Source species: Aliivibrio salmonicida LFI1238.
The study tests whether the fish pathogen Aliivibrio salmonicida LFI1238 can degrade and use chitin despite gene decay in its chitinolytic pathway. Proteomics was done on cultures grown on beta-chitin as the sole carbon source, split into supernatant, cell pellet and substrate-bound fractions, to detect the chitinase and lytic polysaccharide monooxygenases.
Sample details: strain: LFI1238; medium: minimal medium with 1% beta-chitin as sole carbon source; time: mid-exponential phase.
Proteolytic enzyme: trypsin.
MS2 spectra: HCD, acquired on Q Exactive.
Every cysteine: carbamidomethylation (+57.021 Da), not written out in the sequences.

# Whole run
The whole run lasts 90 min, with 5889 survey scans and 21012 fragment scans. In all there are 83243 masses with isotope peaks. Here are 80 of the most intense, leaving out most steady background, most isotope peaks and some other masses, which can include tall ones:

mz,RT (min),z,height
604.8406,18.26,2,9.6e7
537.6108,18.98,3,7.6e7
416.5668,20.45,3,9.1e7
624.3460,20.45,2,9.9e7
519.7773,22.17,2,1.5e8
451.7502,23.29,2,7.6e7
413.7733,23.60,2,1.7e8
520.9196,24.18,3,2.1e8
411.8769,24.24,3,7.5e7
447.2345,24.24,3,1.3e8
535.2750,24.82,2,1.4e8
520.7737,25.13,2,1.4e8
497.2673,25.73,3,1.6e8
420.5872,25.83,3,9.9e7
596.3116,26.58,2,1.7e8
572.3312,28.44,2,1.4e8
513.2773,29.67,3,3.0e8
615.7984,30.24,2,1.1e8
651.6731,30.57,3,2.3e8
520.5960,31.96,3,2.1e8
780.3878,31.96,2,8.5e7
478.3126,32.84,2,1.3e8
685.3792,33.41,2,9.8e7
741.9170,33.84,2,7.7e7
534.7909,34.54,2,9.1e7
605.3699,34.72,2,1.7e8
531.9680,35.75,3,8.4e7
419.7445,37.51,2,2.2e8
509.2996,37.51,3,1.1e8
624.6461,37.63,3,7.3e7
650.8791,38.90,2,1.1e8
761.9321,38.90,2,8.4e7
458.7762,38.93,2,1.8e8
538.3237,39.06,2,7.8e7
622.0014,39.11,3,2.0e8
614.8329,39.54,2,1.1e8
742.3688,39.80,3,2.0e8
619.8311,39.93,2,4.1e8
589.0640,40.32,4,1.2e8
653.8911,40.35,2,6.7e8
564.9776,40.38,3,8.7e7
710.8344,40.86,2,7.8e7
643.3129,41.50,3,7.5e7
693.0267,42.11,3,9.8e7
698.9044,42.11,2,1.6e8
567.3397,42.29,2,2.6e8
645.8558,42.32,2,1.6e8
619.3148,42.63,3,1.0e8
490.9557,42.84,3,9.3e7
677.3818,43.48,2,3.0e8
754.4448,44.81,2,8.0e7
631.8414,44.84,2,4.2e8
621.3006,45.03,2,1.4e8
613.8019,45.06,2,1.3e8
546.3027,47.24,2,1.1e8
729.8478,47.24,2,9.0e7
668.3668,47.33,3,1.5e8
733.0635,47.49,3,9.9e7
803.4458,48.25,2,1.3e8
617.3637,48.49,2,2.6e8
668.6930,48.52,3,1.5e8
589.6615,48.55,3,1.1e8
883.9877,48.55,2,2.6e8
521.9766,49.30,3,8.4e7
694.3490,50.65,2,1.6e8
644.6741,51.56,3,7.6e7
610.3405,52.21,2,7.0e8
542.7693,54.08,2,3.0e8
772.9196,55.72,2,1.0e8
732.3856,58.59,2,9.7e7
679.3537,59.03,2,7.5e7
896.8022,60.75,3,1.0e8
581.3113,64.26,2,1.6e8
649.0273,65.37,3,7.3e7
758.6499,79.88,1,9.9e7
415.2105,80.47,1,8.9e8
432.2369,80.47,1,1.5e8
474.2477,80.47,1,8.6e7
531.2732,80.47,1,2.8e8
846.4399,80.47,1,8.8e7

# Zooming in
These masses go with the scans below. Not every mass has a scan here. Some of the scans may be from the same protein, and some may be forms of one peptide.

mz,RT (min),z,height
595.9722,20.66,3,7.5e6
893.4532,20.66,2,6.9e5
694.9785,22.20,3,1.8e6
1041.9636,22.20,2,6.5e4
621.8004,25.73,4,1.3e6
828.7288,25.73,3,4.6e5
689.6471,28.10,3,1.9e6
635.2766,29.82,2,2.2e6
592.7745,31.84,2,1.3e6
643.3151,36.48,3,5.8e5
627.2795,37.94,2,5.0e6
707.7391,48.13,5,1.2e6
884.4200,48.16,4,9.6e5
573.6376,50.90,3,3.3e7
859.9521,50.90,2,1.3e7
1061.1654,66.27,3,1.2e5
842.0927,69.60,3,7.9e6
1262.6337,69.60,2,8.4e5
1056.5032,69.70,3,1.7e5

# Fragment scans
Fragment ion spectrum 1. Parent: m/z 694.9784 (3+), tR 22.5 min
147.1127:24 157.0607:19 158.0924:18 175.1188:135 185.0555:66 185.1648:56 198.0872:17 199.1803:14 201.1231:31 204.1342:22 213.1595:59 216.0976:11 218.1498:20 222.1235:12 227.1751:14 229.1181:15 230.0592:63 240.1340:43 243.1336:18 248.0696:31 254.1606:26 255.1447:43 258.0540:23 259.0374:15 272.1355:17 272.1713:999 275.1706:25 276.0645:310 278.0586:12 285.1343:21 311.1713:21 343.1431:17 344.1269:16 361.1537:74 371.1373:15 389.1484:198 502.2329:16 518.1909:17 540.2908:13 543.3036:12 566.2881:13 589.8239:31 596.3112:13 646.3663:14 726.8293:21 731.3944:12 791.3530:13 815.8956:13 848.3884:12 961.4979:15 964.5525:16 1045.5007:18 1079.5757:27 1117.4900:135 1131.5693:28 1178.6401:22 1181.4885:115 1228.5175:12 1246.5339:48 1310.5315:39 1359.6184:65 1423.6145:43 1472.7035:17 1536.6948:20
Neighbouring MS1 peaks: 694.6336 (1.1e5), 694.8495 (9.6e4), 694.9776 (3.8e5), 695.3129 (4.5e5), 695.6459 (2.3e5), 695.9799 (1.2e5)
Explained peaks: y1 +R 175.12; y2 +P 272.17; y4 +RD 543.30; y12 2+ 726.83; y13 2+ +E 791.35; b2 +CD 276.06; b3 +I 389.15; b4 +L 502.23; y1-NH3 158.09; y2-H2O 254.16; y2-NH3 255.14; b2-H2O 258.05; b3-H2O 371.14; a2 248.07; a3 361.15; IL-CO internal 199.18; DI-CO internal 201.12; IL internal 227.18; DI internal 229.12; LE internal 243.13; DR internal 272.14
Peptide candidates: {"CDILEPTTM(ox)QGYDRDPR": "strong"}

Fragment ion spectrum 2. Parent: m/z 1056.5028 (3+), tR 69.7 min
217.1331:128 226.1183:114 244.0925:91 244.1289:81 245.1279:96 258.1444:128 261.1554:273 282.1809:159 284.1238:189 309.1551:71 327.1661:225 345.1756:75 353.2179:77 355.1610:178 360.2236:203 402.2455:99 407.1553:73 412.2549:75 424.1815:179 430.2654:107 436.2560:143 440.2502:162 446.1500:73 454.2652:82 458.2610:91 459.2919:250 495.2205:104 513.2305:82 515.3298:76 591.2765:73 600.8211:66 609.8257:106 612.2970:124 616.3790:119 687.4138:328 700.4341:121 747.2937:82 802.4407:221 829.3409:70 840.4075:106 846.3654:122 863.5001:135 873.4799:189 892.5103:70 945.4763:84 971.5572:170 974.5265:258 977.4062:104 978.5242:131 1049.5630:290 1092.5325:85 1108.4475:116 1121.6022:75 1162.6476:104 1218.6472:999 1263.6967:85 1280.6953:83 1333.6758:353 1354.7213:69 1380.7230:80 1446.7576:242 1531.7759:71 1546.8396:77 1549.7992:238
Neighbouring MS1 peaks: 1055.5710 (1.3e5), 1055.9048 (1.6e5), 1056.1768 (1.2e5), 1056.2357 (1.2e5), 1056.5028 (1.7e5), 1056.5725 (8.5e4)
Explained peaks: y3 +NIR 402.25; y4 +L 515.33; y5 +T 616.38; y6 +A 687.41; y7 +D 802.44; y8 +A 873.48; y9 +T 974.53; y10 +F 1121.60; y11 +P 1218.65; y11 2+ 609.83; y12 +D 1333.68; y13 +L 1446.76; b7 747.29; b8 +V 846.37; b9 +M 977.41; b10 +M 1108.45; y11-H2O 2+ 600.82; b8-NH3 829.34; SAV internal 258.14; PDA internal 284.12; PDAA internal 355.16; NESD internal 446.15; PDAASA internal 513.23
Peptide candidates: {"GINESDMVMMPDAASAVLDPFTADATLNIR selected as M+2": "very strong"}

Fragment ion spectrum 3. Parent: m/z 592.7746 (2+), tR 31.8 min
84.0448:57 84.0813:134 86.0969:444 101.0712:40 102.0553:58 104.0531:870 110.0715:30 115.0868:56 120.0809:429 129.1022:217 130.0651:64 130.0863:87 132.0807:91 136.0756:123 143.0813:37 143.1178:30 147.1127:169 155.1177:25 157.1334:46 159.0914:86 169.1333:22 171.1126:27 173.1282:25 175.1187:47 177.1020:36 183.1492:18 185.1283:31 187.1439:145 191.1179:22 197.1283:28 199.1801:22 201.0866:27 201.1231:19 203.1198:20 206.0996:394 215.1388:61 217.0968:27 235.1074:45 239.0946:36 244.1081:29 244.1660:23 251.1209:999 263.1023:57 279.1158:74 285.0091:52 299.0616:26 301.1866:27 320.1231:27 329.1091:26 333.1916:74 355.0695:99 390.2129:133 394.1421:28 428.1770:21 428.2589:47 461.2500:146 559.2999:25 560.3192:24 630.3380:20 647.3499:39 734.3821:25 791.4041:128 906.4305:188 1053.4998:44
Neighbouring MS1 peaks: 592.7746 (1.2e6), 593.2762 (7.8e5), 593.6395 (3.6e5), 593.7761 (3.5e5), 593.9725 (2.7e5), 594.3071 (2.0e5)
Explained peaks: y1 +K 147.11; y2 +W 333.19; y3 +G 390.21; y4 +A 461.25; y5 +V 560.32; y6 +S 647.35; y7 +S 734.38; y8 +G 791.40; y9 +D 906.43; y10 +F 1053.50; b2 +MF 279.12; b3 +D 394.14; y1-H2O 129.10; y1-NH3 130.09; a2 251.12; VA-CO internal 143.12; VA internal 171.11; FD-CO internal 235.11; GW internal 244.11; FD internal 263.10; FDG internal 320.12; imm K-NH3 84.08; imm M 104.05; imm F 120.08; imm W 159.09
Peptide candidates: {"MFDGSSVAGWK": "very strong"}

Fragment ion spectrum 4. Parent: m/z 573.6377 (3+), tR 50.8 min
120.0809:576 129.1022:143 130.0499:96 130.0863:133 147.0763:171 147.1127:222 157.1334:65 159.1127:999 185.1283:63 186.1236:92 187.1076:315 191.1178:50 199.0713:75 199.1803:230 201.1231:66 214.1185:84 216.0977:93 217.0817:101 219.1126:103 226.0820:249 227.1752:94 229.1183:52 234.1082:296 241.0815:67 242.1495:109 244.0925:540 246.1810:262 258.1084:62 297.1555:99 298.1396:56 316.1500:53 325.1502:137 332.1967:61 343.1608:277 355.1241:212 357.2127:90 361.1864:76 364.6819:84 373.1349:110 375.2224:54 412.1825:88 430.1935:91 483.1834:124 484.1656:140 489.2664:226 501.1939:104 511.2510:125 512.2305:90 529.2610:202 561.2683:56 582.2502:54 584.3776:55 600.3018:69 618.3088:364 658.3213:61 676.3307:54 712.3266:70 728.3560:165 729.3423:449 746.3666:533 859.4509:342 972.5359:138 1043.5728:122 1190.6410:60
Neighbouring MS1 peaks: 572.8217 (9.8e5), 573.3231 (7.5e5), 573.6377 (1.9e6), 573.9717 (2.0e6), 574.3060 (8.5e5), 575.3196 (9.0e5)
Explained peaks: y1 +K 147.11; y2 +V 246.18; y3 +E 375.22; y4 +N 489.27; y5 +E 618.31; y6 +Q 746.37; y7 +I 859.45; y8 +L 972.54; y9 +A 1043.57; y10 +F 1190.64; b2 +SV 187.11; b3 +E 316.15; b4 +N 430.19; b5 +V 529.26; b6 +F 676.33; y1-H2O 129.10; y1-NH3 130.09; y3-H2O 357.21; y5-H2O 600.30; y6-H2O 728.36; y6-H2O 2+ 364.68; b3-H2O 298.14; b4-H2O 412.18; b5-H2O 511.25; b5-NH3 512.23; b6-H2O 658.32; a2 159.11; AL-CO internal 157.13; AL internal 185.13; NV-CO internal 186.12; FA-CO internal 191.12; LI-CO internal 199.18; VE-CO internal 201.12; NV internal 214.12; EN-CO internal 216.10; FA internal 219.11; EN-H2O internal 226.08; LI internal 227.18; VE internal 229.12; IQ internal 242.15; EN internal 244.09; QE internal 258.11; VEN-H2O internal 325.15; FAL internal 332.20; VEN internal 343.16; ENE-H2O internal 355.12; NVF internal 361.19; ENE internal 373.13; QENE internal 501.19; imm F 120.08
Peptide candidates: {"SVENVFALIQENEVK": "very strong"}

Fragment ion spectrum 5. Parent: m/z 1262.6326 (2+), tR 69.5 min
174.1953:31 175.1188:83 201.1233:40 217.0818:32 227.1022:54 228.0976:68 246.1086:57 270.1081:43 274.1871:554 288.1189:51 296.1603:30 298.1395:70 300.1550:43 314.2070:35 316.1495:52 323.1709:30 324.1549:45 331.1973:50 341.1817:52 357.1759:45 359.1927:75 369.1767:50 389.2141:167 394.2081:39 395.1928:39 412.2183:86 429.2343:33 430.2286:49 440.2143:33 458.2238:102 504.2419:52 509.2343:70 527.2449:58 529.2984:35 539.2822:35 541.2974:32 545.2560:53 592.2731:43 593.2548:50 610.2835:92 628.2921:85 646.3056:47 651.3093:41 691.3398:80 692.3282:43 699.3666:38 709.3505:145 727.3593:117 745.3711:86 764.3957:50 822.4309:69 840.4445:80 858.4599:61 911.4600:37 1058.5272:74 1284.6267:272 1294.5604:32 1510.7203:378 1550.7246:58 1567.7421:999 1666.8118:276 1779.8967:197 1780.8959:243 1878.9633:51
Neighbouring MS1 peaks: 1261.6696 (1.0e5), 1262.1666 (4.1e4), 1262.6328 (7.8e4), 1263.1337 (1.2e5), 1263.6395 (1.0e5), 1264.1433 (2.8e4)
Explained peaks: y1 +R 175.12; y2 +V 274.19; y3 +D 389.21; y4 +D 504.24; y5 +F 651.31; y6 +L 764.40; y7 +F 911.46; y8 +F 1058.53; y10 +PE 1284.63; y12 +PE 1510.72; y13 +G 1567.74; y14 +V 1666.81; y15 +L 1779.90; y16 +V 1878.96; b3 +STG 246.11; b4 +L 359.19; b5 +A 430.23; b6 +D 545.26; b7 +T 646.31; b8 +V 745.37; b9 +L 858.46; y13-NH3 1550.72; b3-H2O 228.10; b4-H2O 341.18; b5-H2O 412.22; b6-H2O 527.24; b7-H2O 628.29; b8-H2O 727.36; b9-H2O 840.44; a4 331.20; TV internal 201.12; DT internal 217.08; PE internal 227.10; ADT-H2O internal 270.11; ADT internal 288.12; DTV-H2O internal 298.14; LAD internal 300.16; TVL internal 314.21; DTV internal 316.15; PEP internal 324.15; GLAD internal 357.18; DTVL internal 429.23; y15 isotope 1780.90
Peptide candidates: {"STGLADTVLVGPEPEFFLFDDVR": "very strong"}

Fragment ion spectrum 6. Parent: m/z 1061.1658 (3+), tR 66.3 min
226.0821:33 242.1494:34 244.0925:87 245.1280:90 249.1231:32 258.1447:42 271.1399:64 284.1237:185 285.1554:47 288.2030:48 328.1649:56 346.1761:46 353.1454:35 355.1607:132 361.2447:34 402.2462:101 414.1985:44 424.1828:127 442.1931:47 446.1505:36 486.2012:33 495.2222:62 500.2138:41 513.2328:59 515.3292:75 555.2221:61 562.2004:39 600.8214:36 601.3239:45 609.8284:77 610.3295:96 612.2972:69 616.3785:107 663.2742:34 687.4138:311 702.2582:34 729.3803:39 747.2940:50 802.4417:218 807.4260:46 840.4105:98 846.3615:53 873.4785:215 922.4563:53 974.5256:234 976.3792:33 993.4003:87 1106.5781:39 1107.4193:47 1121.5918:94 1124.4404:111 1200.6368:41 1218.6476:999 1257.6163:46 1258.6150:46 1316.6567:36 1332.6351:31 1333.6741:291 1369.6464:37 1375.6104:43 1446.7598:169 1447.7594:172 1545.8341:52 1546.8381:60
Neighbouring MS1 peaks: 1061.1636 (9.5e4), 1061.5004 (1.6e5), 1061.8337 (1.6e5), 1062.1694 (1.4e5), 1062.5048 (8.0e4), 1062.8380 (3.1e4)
Explained peaks: y2 +IR 288.20; y3 +N 402.25; y4 +L 515.33; y5 +T 616.38; y6 +A 687.41; y7 +D 802.44; y8 +A 873.48; y9 +T 974.53; y10 +F 1121.59; y11 +P 1218.65; y11 2+ 609.83; y12 +D 1333.67; y13 +L 1446.76; y14 +V 1545.83; b3 +GIN 285.16; b4 +E 414.20; b7 +SDM 747.29; b8 +V 846.36; b9 +M(ox) 993.40; b10 +M 1124.44; y11-H2O 1200.64; y11-H2O 2+ 600.82; y12-NH3 1316.66; b9-NH3 976.38; b10-NH3 1107.42; NE-H2O internal 226.08; NE internal 244.09; PF internal 245.13; FT internal 249.12; SAV internal 258.14; PDA internal 284.12; PFT-H2O internal 328.16; PFT internal 346.18; PDAA internal 355.16; PDAAS internal 442.19; NESD internal 446.15; PDAASA internal 513.23; y11-H2O 2+ isotope 601.32; y11 2+ isotope 610.33; y13 isotope 1447.76; y14 isotope 1546.84
Peptide candidates: {"GINESDMVM(ox)MPDAASAVLDPFTADATLNIR": "very strong"}

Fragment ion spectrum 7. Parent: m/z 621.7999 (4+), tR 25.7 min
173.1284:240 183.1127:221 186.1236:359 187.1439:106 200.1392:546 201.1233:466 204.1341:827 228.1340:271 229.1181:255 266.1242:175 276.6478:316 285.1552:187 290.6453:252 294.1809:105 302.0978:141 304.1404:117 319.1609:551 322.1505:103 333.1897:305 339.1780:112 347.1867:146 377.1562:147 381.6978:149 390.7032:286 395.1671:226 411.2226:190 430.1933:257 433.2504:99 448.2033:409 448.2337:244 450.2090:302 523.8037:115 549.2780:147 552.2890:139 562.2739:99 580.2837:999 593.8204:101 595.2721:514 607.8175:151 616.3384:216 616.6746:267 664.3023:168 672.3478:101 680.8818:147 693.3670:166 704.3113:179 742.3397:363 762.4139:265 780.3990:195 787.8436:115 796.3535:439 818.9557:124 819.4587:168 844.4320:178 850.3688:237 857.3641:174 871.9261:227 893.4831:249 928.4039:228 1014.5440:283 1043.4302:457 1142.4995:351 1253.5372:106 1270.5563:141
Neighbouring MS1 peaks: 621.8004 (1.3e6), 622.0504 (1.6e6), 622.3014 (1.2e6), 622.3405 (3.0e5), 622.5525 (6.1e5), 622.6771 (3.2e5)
Explained peaks: y2 +GK 204.13; y3 +D 319.16; y4 +E 448.20; y5 +F 595.27; y6 +F 742.34; y7 +D 857.36; y8 +A 928.40; y9 +D 1043.43; y10 +V 1142.50; y11 +Q 1270.56; y12 2+ +H 704.31; y14 2+ +PS 796.35; b2 +GK 186.12; b5 +EQH 580.28; b5 2+ 290.65; b6 +I 693.37; b6 2+ 347.19; b7 +S 780.40; b7 2+ 390.70; b8 +I 893.48; b11 2+ +PSH 607.82; b12 3+ +Q 448.23; b16 2+ 871.93; y4-H2O 430.19; y11-NH3 1253.54; y14-NH3 2+ 787.84; b5-H2O 562.27; b7-H2O 2+ 381.70; a5 552.29; IS-CO internal 173.13; IS-H2O internal 183.11; QV-CO internal 200.14; IS internal 201.12; QV internal 228.13; QH internal 266.12; DAD internal 302.10; PSH-H2O internal 304.14; PSH internal 322.15; EQH-H2O internal 377.16; EQH internal 395.17; PSHQ internal 450.21; PSHQV internal 549.28; PSHQVD internal 664.30
Peptide candidates: {"GKEQHISIPSHQVDADFFEDGK": "very strong"}

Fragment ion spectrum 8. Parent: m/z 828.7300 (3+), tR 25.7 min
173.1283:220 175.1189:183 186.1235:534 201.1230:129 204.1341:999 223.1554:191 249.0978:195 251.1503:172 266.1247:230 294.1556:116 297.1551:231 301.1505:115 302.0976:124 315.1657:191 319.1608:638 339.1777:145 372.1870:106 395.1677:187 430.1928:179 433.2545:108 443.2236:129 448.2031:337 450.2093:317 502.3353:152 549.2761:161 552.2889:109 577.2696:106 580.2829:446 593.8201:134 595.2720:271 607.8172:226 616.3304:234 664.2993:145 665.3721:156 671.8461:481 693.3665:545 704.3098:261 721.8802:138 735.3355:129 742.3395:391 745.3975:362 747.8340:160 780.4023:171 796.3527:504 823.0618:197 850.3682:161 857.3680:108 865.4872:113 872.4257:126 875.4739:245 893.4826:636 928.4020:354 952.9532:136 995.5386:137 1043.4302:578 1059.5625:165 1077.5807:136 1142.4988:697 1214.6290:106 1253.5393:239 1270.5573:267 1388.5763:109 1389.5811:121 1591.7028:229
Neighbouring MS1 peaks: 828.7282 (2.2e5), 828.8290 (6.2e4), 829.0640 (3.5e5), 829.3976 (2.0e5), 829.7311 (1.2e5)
Same neutral mass as scan 7, at another charge and at about the same time. Recurring here: scan 7's y6, y7, y8, y9, y10, y11, y12 2+ and y14 2+.
Explained peaks: y2 +GK 204.13; y3 +D 319.16; y4 +E 448.20; y5 +F 595.27; y6 +F 742.34; y7 +D 857.37; y8 +A 928.40; y9 +D 1043.43; y10 +V 1142.50; y11 +Q 1270.56; y12 2+ +H 704.31; y13 2+ +S 747.83; y14 +P 1591.70; y14 2+ 796.35; y17 2+ +ISI 952.95; b2 +GK 186.12; b3 +E 315.17; b4 +Q 443.22; b5 +H 580.28; b6 +I 693.37; b7 +S 780.40; b8 +I 893.48; b11 +PSH 1214.63; b11 2+ 607.82; b12 2+ +Q 671.85; y3-H2O 301.15; y4-H2O 430.19; y11-NH3 1253.54; b3-H2O 297.16; b8-H2O 875.47; b10-H2O 1059.56; a5 552.29; a6 665.37; a8 865.49; prec-NH3 3+ 823.06; IS-CO internal 173.13; IS internal 201.12; HI-CO internal 223.16; HI internal 251.15; QH internal 266.12; DAD internal 302.10; EQH internal 395.17; PSHQ internal 450.21; PSHQV internal 549.28; PSHQVD internal 664.30
Peptide candidates: {"GKEQHISIPSHQVDADFFEDGK": "very strong"}

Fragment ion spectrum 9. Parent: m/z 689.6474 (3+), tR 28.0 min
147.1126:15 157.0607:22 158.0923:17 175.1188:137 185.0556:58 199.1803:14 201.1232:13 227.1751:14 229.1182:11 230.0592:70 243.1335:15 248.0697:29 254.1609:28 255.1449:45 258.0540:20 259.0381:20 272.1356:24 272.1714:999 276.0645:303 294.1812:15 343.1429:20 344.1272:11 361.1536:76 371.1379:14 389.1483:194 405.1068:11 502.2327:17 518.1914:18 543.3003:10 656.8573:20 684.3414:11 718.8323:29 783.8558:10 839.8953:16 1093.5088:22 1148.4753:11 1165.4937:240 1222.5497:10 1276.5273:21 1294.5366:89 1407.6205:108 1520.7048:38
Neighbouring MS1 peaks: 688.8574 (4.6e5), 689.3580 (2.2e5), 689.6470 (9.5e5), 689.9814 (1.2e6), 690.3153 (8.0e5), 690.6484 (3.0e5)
Compared with scan 1, this peptide measures about 15.99 Da lighter. Shared peaks include scan 1's b2, b3, b4, y1, y2 and y4. Moved by the same mass, divided by the ion's charge: scan 1's y12 2+ to 718.83.
Explained peaks: y1 +R 175.12; y2 +P 272.17; y4 +RD 543.30; y12 2+ 718.83; y14 2+ +LE 839.90; b2 +CD 276.06; b3 +I 389.15; b4 +L 502.23; y1-NH3 158.09; y2-H2O 254.16; y2-NH3 255.14; b2-H2O 258.05; b3-H2O 371.14; a2 248.07; a3 361.15; IL-CO internal 199.18; DI-CO internal 201.12; IL internal 227.18; DI internal 229.12; LE internal 243.13; DR internal 272.14
Peptide candidates: {"CDILEPTTMQGYDRDPR": "strong"}

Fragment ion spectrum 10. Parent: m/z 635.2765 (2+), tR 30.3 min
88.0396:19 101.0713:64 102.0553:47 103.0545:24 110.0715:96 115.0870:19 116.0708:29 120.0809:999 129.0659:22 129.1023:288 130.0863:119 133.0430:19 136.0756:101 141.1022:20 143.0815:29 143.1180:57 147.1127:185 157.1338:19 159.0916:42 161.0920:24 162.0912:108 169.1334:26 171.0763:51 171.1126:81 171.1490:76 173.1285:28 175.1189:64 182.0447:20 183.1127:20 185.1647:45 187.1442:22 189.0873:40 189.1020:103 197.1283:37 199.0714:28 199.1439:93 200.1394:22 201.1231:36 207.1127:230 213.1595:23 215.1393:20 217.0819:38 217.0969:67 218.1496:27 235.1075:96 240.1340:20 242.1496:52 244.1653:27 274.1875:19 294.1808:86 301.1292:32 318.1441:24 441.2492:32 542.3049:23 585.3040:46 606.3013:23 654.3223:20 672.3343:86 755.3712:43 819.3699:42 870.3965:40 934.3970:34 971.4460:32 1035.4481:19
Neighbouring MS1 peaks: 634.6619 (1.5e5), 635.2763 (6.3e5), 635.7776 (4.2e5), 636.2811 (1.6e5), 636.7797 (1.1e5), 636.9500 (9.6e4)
Explained peaks: y1 +K 147.11; y2 +F 294.18; y3 +F 441.25; y5 +GS 585.30; y6 +S 672.33; y7 +M(ox) 819.37; y8 +D 934.40; y9 +T 1035.45; b2 +FS 235.11; y1-H2O 129.10; y1-NH3 130.09; y6-H2O 654.32; y7-CH4SO 755.37; y8-CH4SO 870.40; y9-CH4SO 971.45; b2-H2O 217.10; b3-H2O 318.14; a2 207.11; ST-CO internal 161.09; ST-H2O internal 171.08; ST internal 189.09; TD-H2O internal 199.07; TD internal 217.08; imm D 88.04; imm F 120.08
Peptide candidates: {"FSTDM(ox)SGSFFK": "very strong"}

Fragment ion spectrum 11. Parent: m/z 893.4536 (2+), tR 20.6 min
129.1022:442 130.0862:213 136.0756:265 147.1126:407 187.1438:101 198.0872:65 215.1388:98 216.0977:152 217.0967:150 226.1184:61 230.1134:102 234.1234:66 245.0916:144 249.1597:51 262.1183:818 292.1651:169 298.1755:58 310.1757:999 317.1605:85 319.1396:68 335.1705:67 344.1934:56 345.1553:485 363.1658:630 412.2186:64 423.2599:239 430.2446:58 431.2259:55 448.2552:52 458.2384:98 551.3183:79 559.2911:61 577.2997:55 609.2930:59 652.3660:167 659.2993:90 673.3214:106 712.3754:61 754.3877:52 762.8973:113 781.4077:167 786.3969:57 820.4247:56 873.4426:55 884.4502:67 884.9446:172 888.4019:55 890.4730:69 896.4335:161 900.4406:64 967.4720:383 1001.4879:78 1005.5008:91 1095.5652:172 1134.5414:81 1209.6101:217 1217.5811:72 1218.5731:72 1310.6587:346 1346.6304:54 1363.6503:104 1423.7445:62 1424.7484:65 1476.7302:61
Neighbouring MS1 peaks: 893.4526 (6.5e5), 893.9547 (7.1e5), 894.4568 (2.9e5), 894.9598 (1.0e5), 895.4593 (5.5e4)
Explained peaks: y1 +K 147.11; y2 +Y 310.18; y3 +I 423.26; y4 +Q 551.32; y5 +T 652.37; y6 +E 781.41; y7 +D 896.43; y8 +A 967.47; y9 +K 1095.57; y10 +N 1209.61; y11 +T 1310.66; y12 +L 1423.74; y12 2+ 712.38; y13 2+ +T 762.90; b2 +FN 262.12; b3 +T 363.17; b5 +LT 577.30; b8 +NKA 890.47; b9 +D 1005.50; b10 +E 1134.54; b12 +TQ 1363.65; b13 +I 1476.73; y1-H2O 129.10; y1-NH3 130.09; y2-H2O 292.17; y13-NH3 2+ 754.39; b2-NH3 245.09; b3-H2O 345.16; b4-H2O 458.24; b5-H2O 559.29; b8-NH3 873.44; b11-H2O 1217.58; b11-NH3 1218.57; b11-H2O 2+ 609.29; b12-NH3 1346.63; a2 234.12; a3 335.17; prec-H2O 2+ 884.45; prec-NH3 2+ 884.94; TL-CO internal 187.14; NT-H2O internal 198.09; TL internal 215.14; NT internal 216.10; TQ internal 230.11; TNK internal 344.19; imm Y 136.08; y12 isotope 1424.75
Peptide candidates: {"FNTLTNKADETQIYK": "very strong"}

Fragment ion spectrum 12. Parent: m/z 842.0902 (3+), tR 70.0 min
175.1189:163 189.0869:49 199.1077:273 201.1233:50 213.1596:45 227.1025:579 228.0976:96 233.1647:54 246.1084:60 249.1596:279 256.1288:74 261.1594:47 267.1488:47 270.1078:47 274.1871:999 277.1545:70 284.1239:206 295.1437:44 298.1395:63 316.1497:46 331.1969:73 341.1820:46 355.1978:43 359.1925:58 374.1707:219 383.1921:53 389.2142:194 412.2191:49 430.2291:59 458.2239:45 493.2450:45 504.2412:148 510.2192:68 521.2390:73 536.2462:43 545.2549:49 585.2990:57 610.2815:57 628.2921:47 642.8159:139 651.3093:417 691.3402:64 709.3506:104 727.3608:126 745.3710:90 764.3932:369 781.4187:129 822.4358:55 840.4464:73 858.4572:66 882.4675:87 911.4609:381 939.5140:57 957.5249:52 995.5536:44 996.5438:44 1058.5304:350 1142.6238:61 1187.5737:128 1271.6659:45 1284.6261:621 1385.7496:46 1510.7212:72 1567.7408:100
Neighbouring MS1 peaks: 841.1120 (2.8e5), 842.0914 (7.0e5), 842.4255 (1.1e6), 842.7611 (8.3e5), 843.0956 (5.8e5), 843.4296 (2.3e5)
Same neutral mass as scan 5, at another charge. Shared peaks include scan 5's y4, y5, y6, y7, y8, y10, y12 and y13.
Explained peaks: y1 +R 175.12; y2 +V 274.19; y3 +D 389.21; y4 +D 504.24; y5 +F 651.31; y6 +L 764.39; y7 +F 911.46; y8 +F 1058.53; y9 +E 1187.57; y10 +P 1284.63; y10 2+ 642.82; y12 +PE 1510.72; y13 +G 1567.74; b2 +ST 189.09; b3 +G 246.11; b4 +L 359.19; b5 +A 430.23; b6 +D 545.25; b8 +TV 745.37; b9 +L 858.46; b10 +V 957.52; b3-H2O 228.10; b4-H2O 341.18; b5-H2O 412.22; b7-H2O 628.29; b8-H2O 727.36; b9-H2O 840.45; b10-H2O 939.51; b11-H2O 996.54; a4 331.20; PE-CO internal 199.11; TV internal 201.12; VL internal 213.16; PE internal 227.10; FL-CO internal 233.16; FL internal 261.16; FF-CO internal 267.15; GPE internal 284.12; FF internal 295.14; DTV-H2O internal 298.14; DTV internal 316.15; PEF internal 374.17; VGPE internal 383.19; PEFF internal 521.24
Peptide candidates: {"STGLADTVLVGPEPEFFLFDDVR": "very strong"}

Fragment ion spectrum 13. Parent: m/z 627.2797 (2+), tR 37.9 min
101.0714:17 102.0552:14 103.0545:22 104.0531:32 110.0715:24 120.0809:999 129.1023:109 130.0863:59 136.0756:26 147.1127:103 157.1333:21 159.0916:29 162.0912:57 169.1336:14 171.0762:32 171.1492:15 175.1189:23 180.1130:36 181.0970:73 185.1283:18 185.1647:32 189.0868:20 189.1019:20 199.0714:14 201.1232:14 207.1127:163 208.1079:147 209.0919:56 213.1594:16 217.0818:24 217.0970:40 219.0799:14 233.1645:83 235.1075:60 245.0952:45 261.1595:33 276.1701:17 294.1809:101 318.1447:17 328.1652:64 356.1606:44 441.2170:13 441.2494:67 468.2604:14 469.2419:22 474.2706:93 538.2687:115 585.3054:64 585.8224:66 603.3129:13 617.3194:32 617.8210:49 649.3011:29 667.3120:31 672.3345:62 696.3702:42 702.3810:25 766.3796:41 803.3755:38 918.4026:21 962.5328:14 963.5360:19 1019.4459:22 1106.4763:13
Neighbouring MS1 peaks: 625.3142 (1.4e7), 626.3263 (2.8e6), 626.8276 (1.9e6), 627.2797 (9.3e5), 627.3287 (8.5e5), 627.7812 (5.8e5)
Relative to scan 10, this peptide measures about 15.99 Da lighter. Shared peaks include that scan's b2, y1, y2, y3, y5 and y6. Shifted by that mass: that scan's y7 to 803.38, y8 to 918.40, y9 to 1019.45.
Explained peaks: y1 +K 147.11; y2 +F 294.18; y3 +F 441.25; y5 +GS 585.31; y6 +S 672.33; y7 +M 803.38; y8 +D 918.40; y9 +T 1019.45; y10 +S 1106.48; b2 +FS 235.11; y1-H2O 129.10; y1-NH3 130.09; y2-H2O 276.17; b2-H2O 217.10; b3-H2O 318.14; a2 207.11; ST-H2O internal 171.08; ST internal 189.09; TD-H2O internal 199.07; TD internal 217.08; MS internal 219.08; imm M 104.05; imm F 120.08
Peptide candidates: {"FSTDMSGSFFK": "very strong"}
Probable second peptide in the scan: QPFLVEPM(ox)FK [z=2] - y3 441.22; y4 538.27; y5 667.31; y6 766.38

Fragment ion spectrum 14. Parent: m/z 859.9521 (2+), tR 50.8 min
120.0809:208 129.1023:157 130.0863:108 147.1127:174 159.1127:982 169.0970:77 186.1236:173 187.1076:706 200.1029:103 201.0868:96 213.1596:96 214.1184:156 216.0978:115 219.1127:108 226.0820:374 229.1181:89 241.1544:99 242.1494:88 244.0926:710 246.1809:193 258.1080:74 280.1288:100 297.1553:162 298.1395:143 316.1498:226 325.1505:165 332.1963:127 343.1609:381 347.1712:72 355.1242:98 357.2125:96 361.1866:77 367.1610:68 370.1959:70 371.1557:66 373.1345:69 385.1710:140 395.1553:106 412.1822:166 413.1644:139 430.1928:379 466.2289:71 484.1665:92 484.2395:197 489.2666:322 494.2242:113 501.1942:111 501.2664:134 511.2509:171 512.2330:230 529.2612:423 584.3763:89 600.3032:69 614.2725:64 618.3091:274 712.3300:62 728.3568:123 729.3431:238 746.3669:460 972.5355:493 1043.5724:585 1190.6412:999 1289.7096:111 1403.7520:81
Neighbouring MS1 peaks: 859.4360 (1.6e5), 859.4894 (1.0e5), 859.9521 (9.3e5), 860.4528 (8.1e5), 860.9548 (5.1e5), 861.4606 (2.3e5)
The same neutral mass as scan 4, at another charge and at about the same time. The peaks in common include that scan's y1, y2, y4, y5, y6, y8, y9 and y10.
Explained peaks: y1 +K 147.11; y2 +V 246.18; y4 +NE 489.27; y5 +E 618.31; y6 +Q 746.37; y8 +LI 972.54; y9 +A 1043.57; y10 +F 1190.64; y11 +V 1289.71; y12 +N 1403.75; b2 +SV 187.11; b3 +E 316.15; b4 +N 430.19; b5 +V 529.26; y1-H2O 129.10; y1-NH3 130.09; y3-H2O 357.21; y5-H2O 600.30; y6-H2O 728.36; b2-H2O 169.10; b3-H2O 298.14; b4-H2O 412.18; b4-NH3 413.16; b5-H2O 511.25; b5-NH3 512.23; a2 159.11; a5 501.27; NV-CO internal 186.12; NV internal 214.12; EN-CO internal 216.10; FA internal 219.11; EN-H2O internal 226.08; VE internal 229.12; IQ internal 242.15; EN internal 244.09; QE internal 258.11; VEN-H2O internal 325.15; FAL internal 332.20; VEN internal 343.16; ENE-H2O internal 355.12; NVF internal 361.19; ENE internal 373.13; QENE internal 501.19; imm F 120.08
Peptide candidates: {"SVENVFALIQENEVK": "very strong"}

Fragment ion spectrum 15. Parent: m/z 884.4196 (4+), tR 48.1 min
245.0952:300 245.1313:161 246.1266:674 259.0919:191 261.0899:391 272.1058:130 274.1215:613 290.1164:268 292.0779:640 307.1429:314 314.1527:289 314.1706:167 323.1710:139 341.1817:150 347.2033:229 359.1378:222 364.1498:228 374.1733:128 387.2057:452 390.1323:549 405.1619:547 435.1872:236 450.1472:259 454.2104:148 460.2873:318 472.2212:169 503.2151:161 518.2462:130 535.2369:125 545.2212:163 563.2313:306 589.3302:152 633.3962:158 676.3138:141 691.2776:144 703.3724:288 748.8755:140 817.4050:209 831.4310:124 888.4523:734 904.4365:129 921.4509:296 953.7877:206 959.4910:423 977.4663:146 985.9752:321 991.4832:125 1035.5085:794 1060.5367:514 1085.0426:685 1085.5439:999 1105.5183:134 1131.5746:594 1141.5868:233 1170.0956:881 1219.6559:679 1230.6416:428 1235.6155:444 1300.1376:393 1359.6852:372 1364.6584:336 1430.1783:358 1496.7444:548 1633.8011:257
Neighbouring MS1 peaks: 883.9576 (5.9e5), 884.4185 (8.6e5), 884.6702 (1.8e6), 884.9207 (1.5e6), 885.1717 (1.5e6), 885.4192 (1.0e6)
Explained peaks: y3 +ATR 347.20; y4 +I 460.29; y5 +E 589.33; y6 +N 703.37; y7 +Q 831.43; y8 +G 888.45; y9 +A 959.49; y10 +T 1060.54; y11 +A 1131.57; y12 +V 1230.64; y13 +E 1359.69; y14 +H 1496.74; y14 2+ 748.88; y15 +H 1633.80; y15 2+ 817.41; y17 2+ +AH 921.45; y18 2+ +E 985.98; y19 2+ +V 1035.51; y20 2+ +V 1085.04; y21 2+ +L 1141.59; y22 2+ +G 1170.10; y23 2+ +M 1235.62; y24 2+ +E 1300.14; y25 2+ +E 1364.66; y26 2+ +M 1430.18; y26 3+ 953.79; y27 3+ +I 991.48; b3 +SAM 290.12; b4 +C 450.15; b5 +L 563.23; b6 +I 676.31; y18-NH3 2+ 977.47; b3-H2O 272.11; b5-H2O 545.22; a5 535.24; IM internal 245.13; CL-CO internal 246.13; EE internal 259.09; ME internal 261.09; CL internal 274.12; MC internal 292.08; EIA internal 314.17; IME internal 374.17; CLI internal 387.21; MEE internal 390.13; MCL internal 405.16; IMEE internal 503.22; MCLI internal 518.25; y20 2+ isotope 1085.54
Peptide candidates: {"SAMCLIMEEMGLVVEAHHHEVATAGQNEIATR": "very strong"}

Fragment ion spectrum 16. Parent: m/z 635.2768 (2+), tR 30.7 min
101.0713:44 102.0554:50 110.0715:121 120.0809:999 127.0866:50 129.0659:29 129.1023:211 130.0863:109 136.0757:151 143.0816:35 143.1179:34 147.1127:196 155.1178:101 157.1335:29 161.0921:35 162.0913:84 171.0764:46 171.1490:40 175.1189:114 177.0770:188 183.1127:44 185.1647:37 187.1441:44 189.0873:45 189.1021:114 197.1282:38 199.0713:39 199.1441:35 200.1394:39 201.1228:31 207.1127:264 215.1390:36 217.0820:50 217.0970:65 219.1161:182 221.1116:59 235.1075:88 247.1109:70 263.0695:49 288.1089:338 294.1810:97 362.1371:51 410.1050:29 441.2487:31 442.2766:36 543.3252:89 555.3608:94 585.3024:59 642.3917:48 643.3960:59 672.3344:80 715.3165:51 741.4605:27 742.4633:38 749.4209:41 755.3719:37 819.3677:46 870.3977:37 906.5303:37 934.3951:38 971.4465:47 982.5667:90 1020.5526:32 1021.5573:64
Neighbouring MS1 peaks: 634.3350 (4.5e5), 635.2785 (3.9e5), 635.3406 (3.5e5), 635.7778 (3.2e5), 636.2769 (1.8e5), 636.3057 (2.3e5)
Same precursor as scan 10 and at about the same time. Shared peaks include that scan's b2, y1, y2, y3, y5, y6, y7 and y8.
Explained peaks: y1 +K 147.11; y2 +F 294.18; y3 +F 441.25; y5 +GS 585.30; y6 +S 672.33; y7 +M(ox) 819.37; y8 +D 934.40; b2 +FS 235.11; y1-H2O 129.10; y1-NH3 130.09; y7-CH4SO 755.37; y8-CH4SO 870.40; y9-CH4SO 971.45; b2-H2O 217.10; a2 207.11; imm F 120.08
Peptide candidates: {"FSTDM(ox)SGSFFK": "very strong"}

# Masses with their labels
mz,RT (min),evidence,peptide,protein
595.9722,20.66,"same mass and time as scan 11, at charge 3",FNTLTNKADETQIYK,glnA
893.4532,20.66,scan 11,FNTLTNKADETQIYK,glnA
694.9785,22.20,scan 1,CDILEPTTM(ox)QGYDRDPR,glnA
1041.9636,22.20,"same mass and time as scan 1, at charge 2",CDILEPTTM(ox)QGYDRDPR,glnA
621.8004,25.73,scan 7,GKEQHISIPSHQVDADFFEDGK,glnA
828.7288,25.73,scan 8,GKEQHISIPSHQVDADFFEDGK,glnA
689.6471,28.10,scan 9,CDILEPTTMQGYDRDPR,glnA
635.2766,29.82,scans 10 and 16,FSTDM(ox)SGSFFK,glnA
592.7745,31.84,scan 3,MFDGSSVAGWK,glnA
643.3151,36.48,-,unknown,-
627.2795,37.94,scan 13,FSTDMSGSFFK,glnA
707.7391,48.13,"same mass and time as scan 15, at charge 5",SAMCLIMEEMGLVVEAHHHEVATAGQNEIATR,glnA
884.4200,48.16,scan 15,SAMCLIMEEMGLVVEAHHHEVATAGQNEIATR,glnA
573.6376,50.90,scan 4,SVENVFALIQENEVK,glnA
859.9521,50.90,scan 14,SVENVFALIQENEVK,glnA
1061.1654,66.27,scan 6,GINESDMVM(ox)MPDAASAVLDPFTADATLNIR,glnA
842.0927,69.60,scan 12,STGLADTVLVGPEPEFFLFDDVR,glnA
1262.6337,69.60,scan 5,STGLADTVLVGPEPEFFLFDDVR,glnA
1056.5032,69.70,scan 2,GINESDMVMMPDAASAVLDPFTADATLNIR selected as M+2,glnA

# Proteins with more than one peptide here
- Scans 1, 2, 3, 4, 5, 6, 7, 8, 9, 10, 11, 12, 13, 14, 15 and 16: 9 peptides of Glutamine synthetase (glnA, B6EGQ9). These scans cover residues 2-16, 27-106, 118-151 and 194-240 of its 469 residues.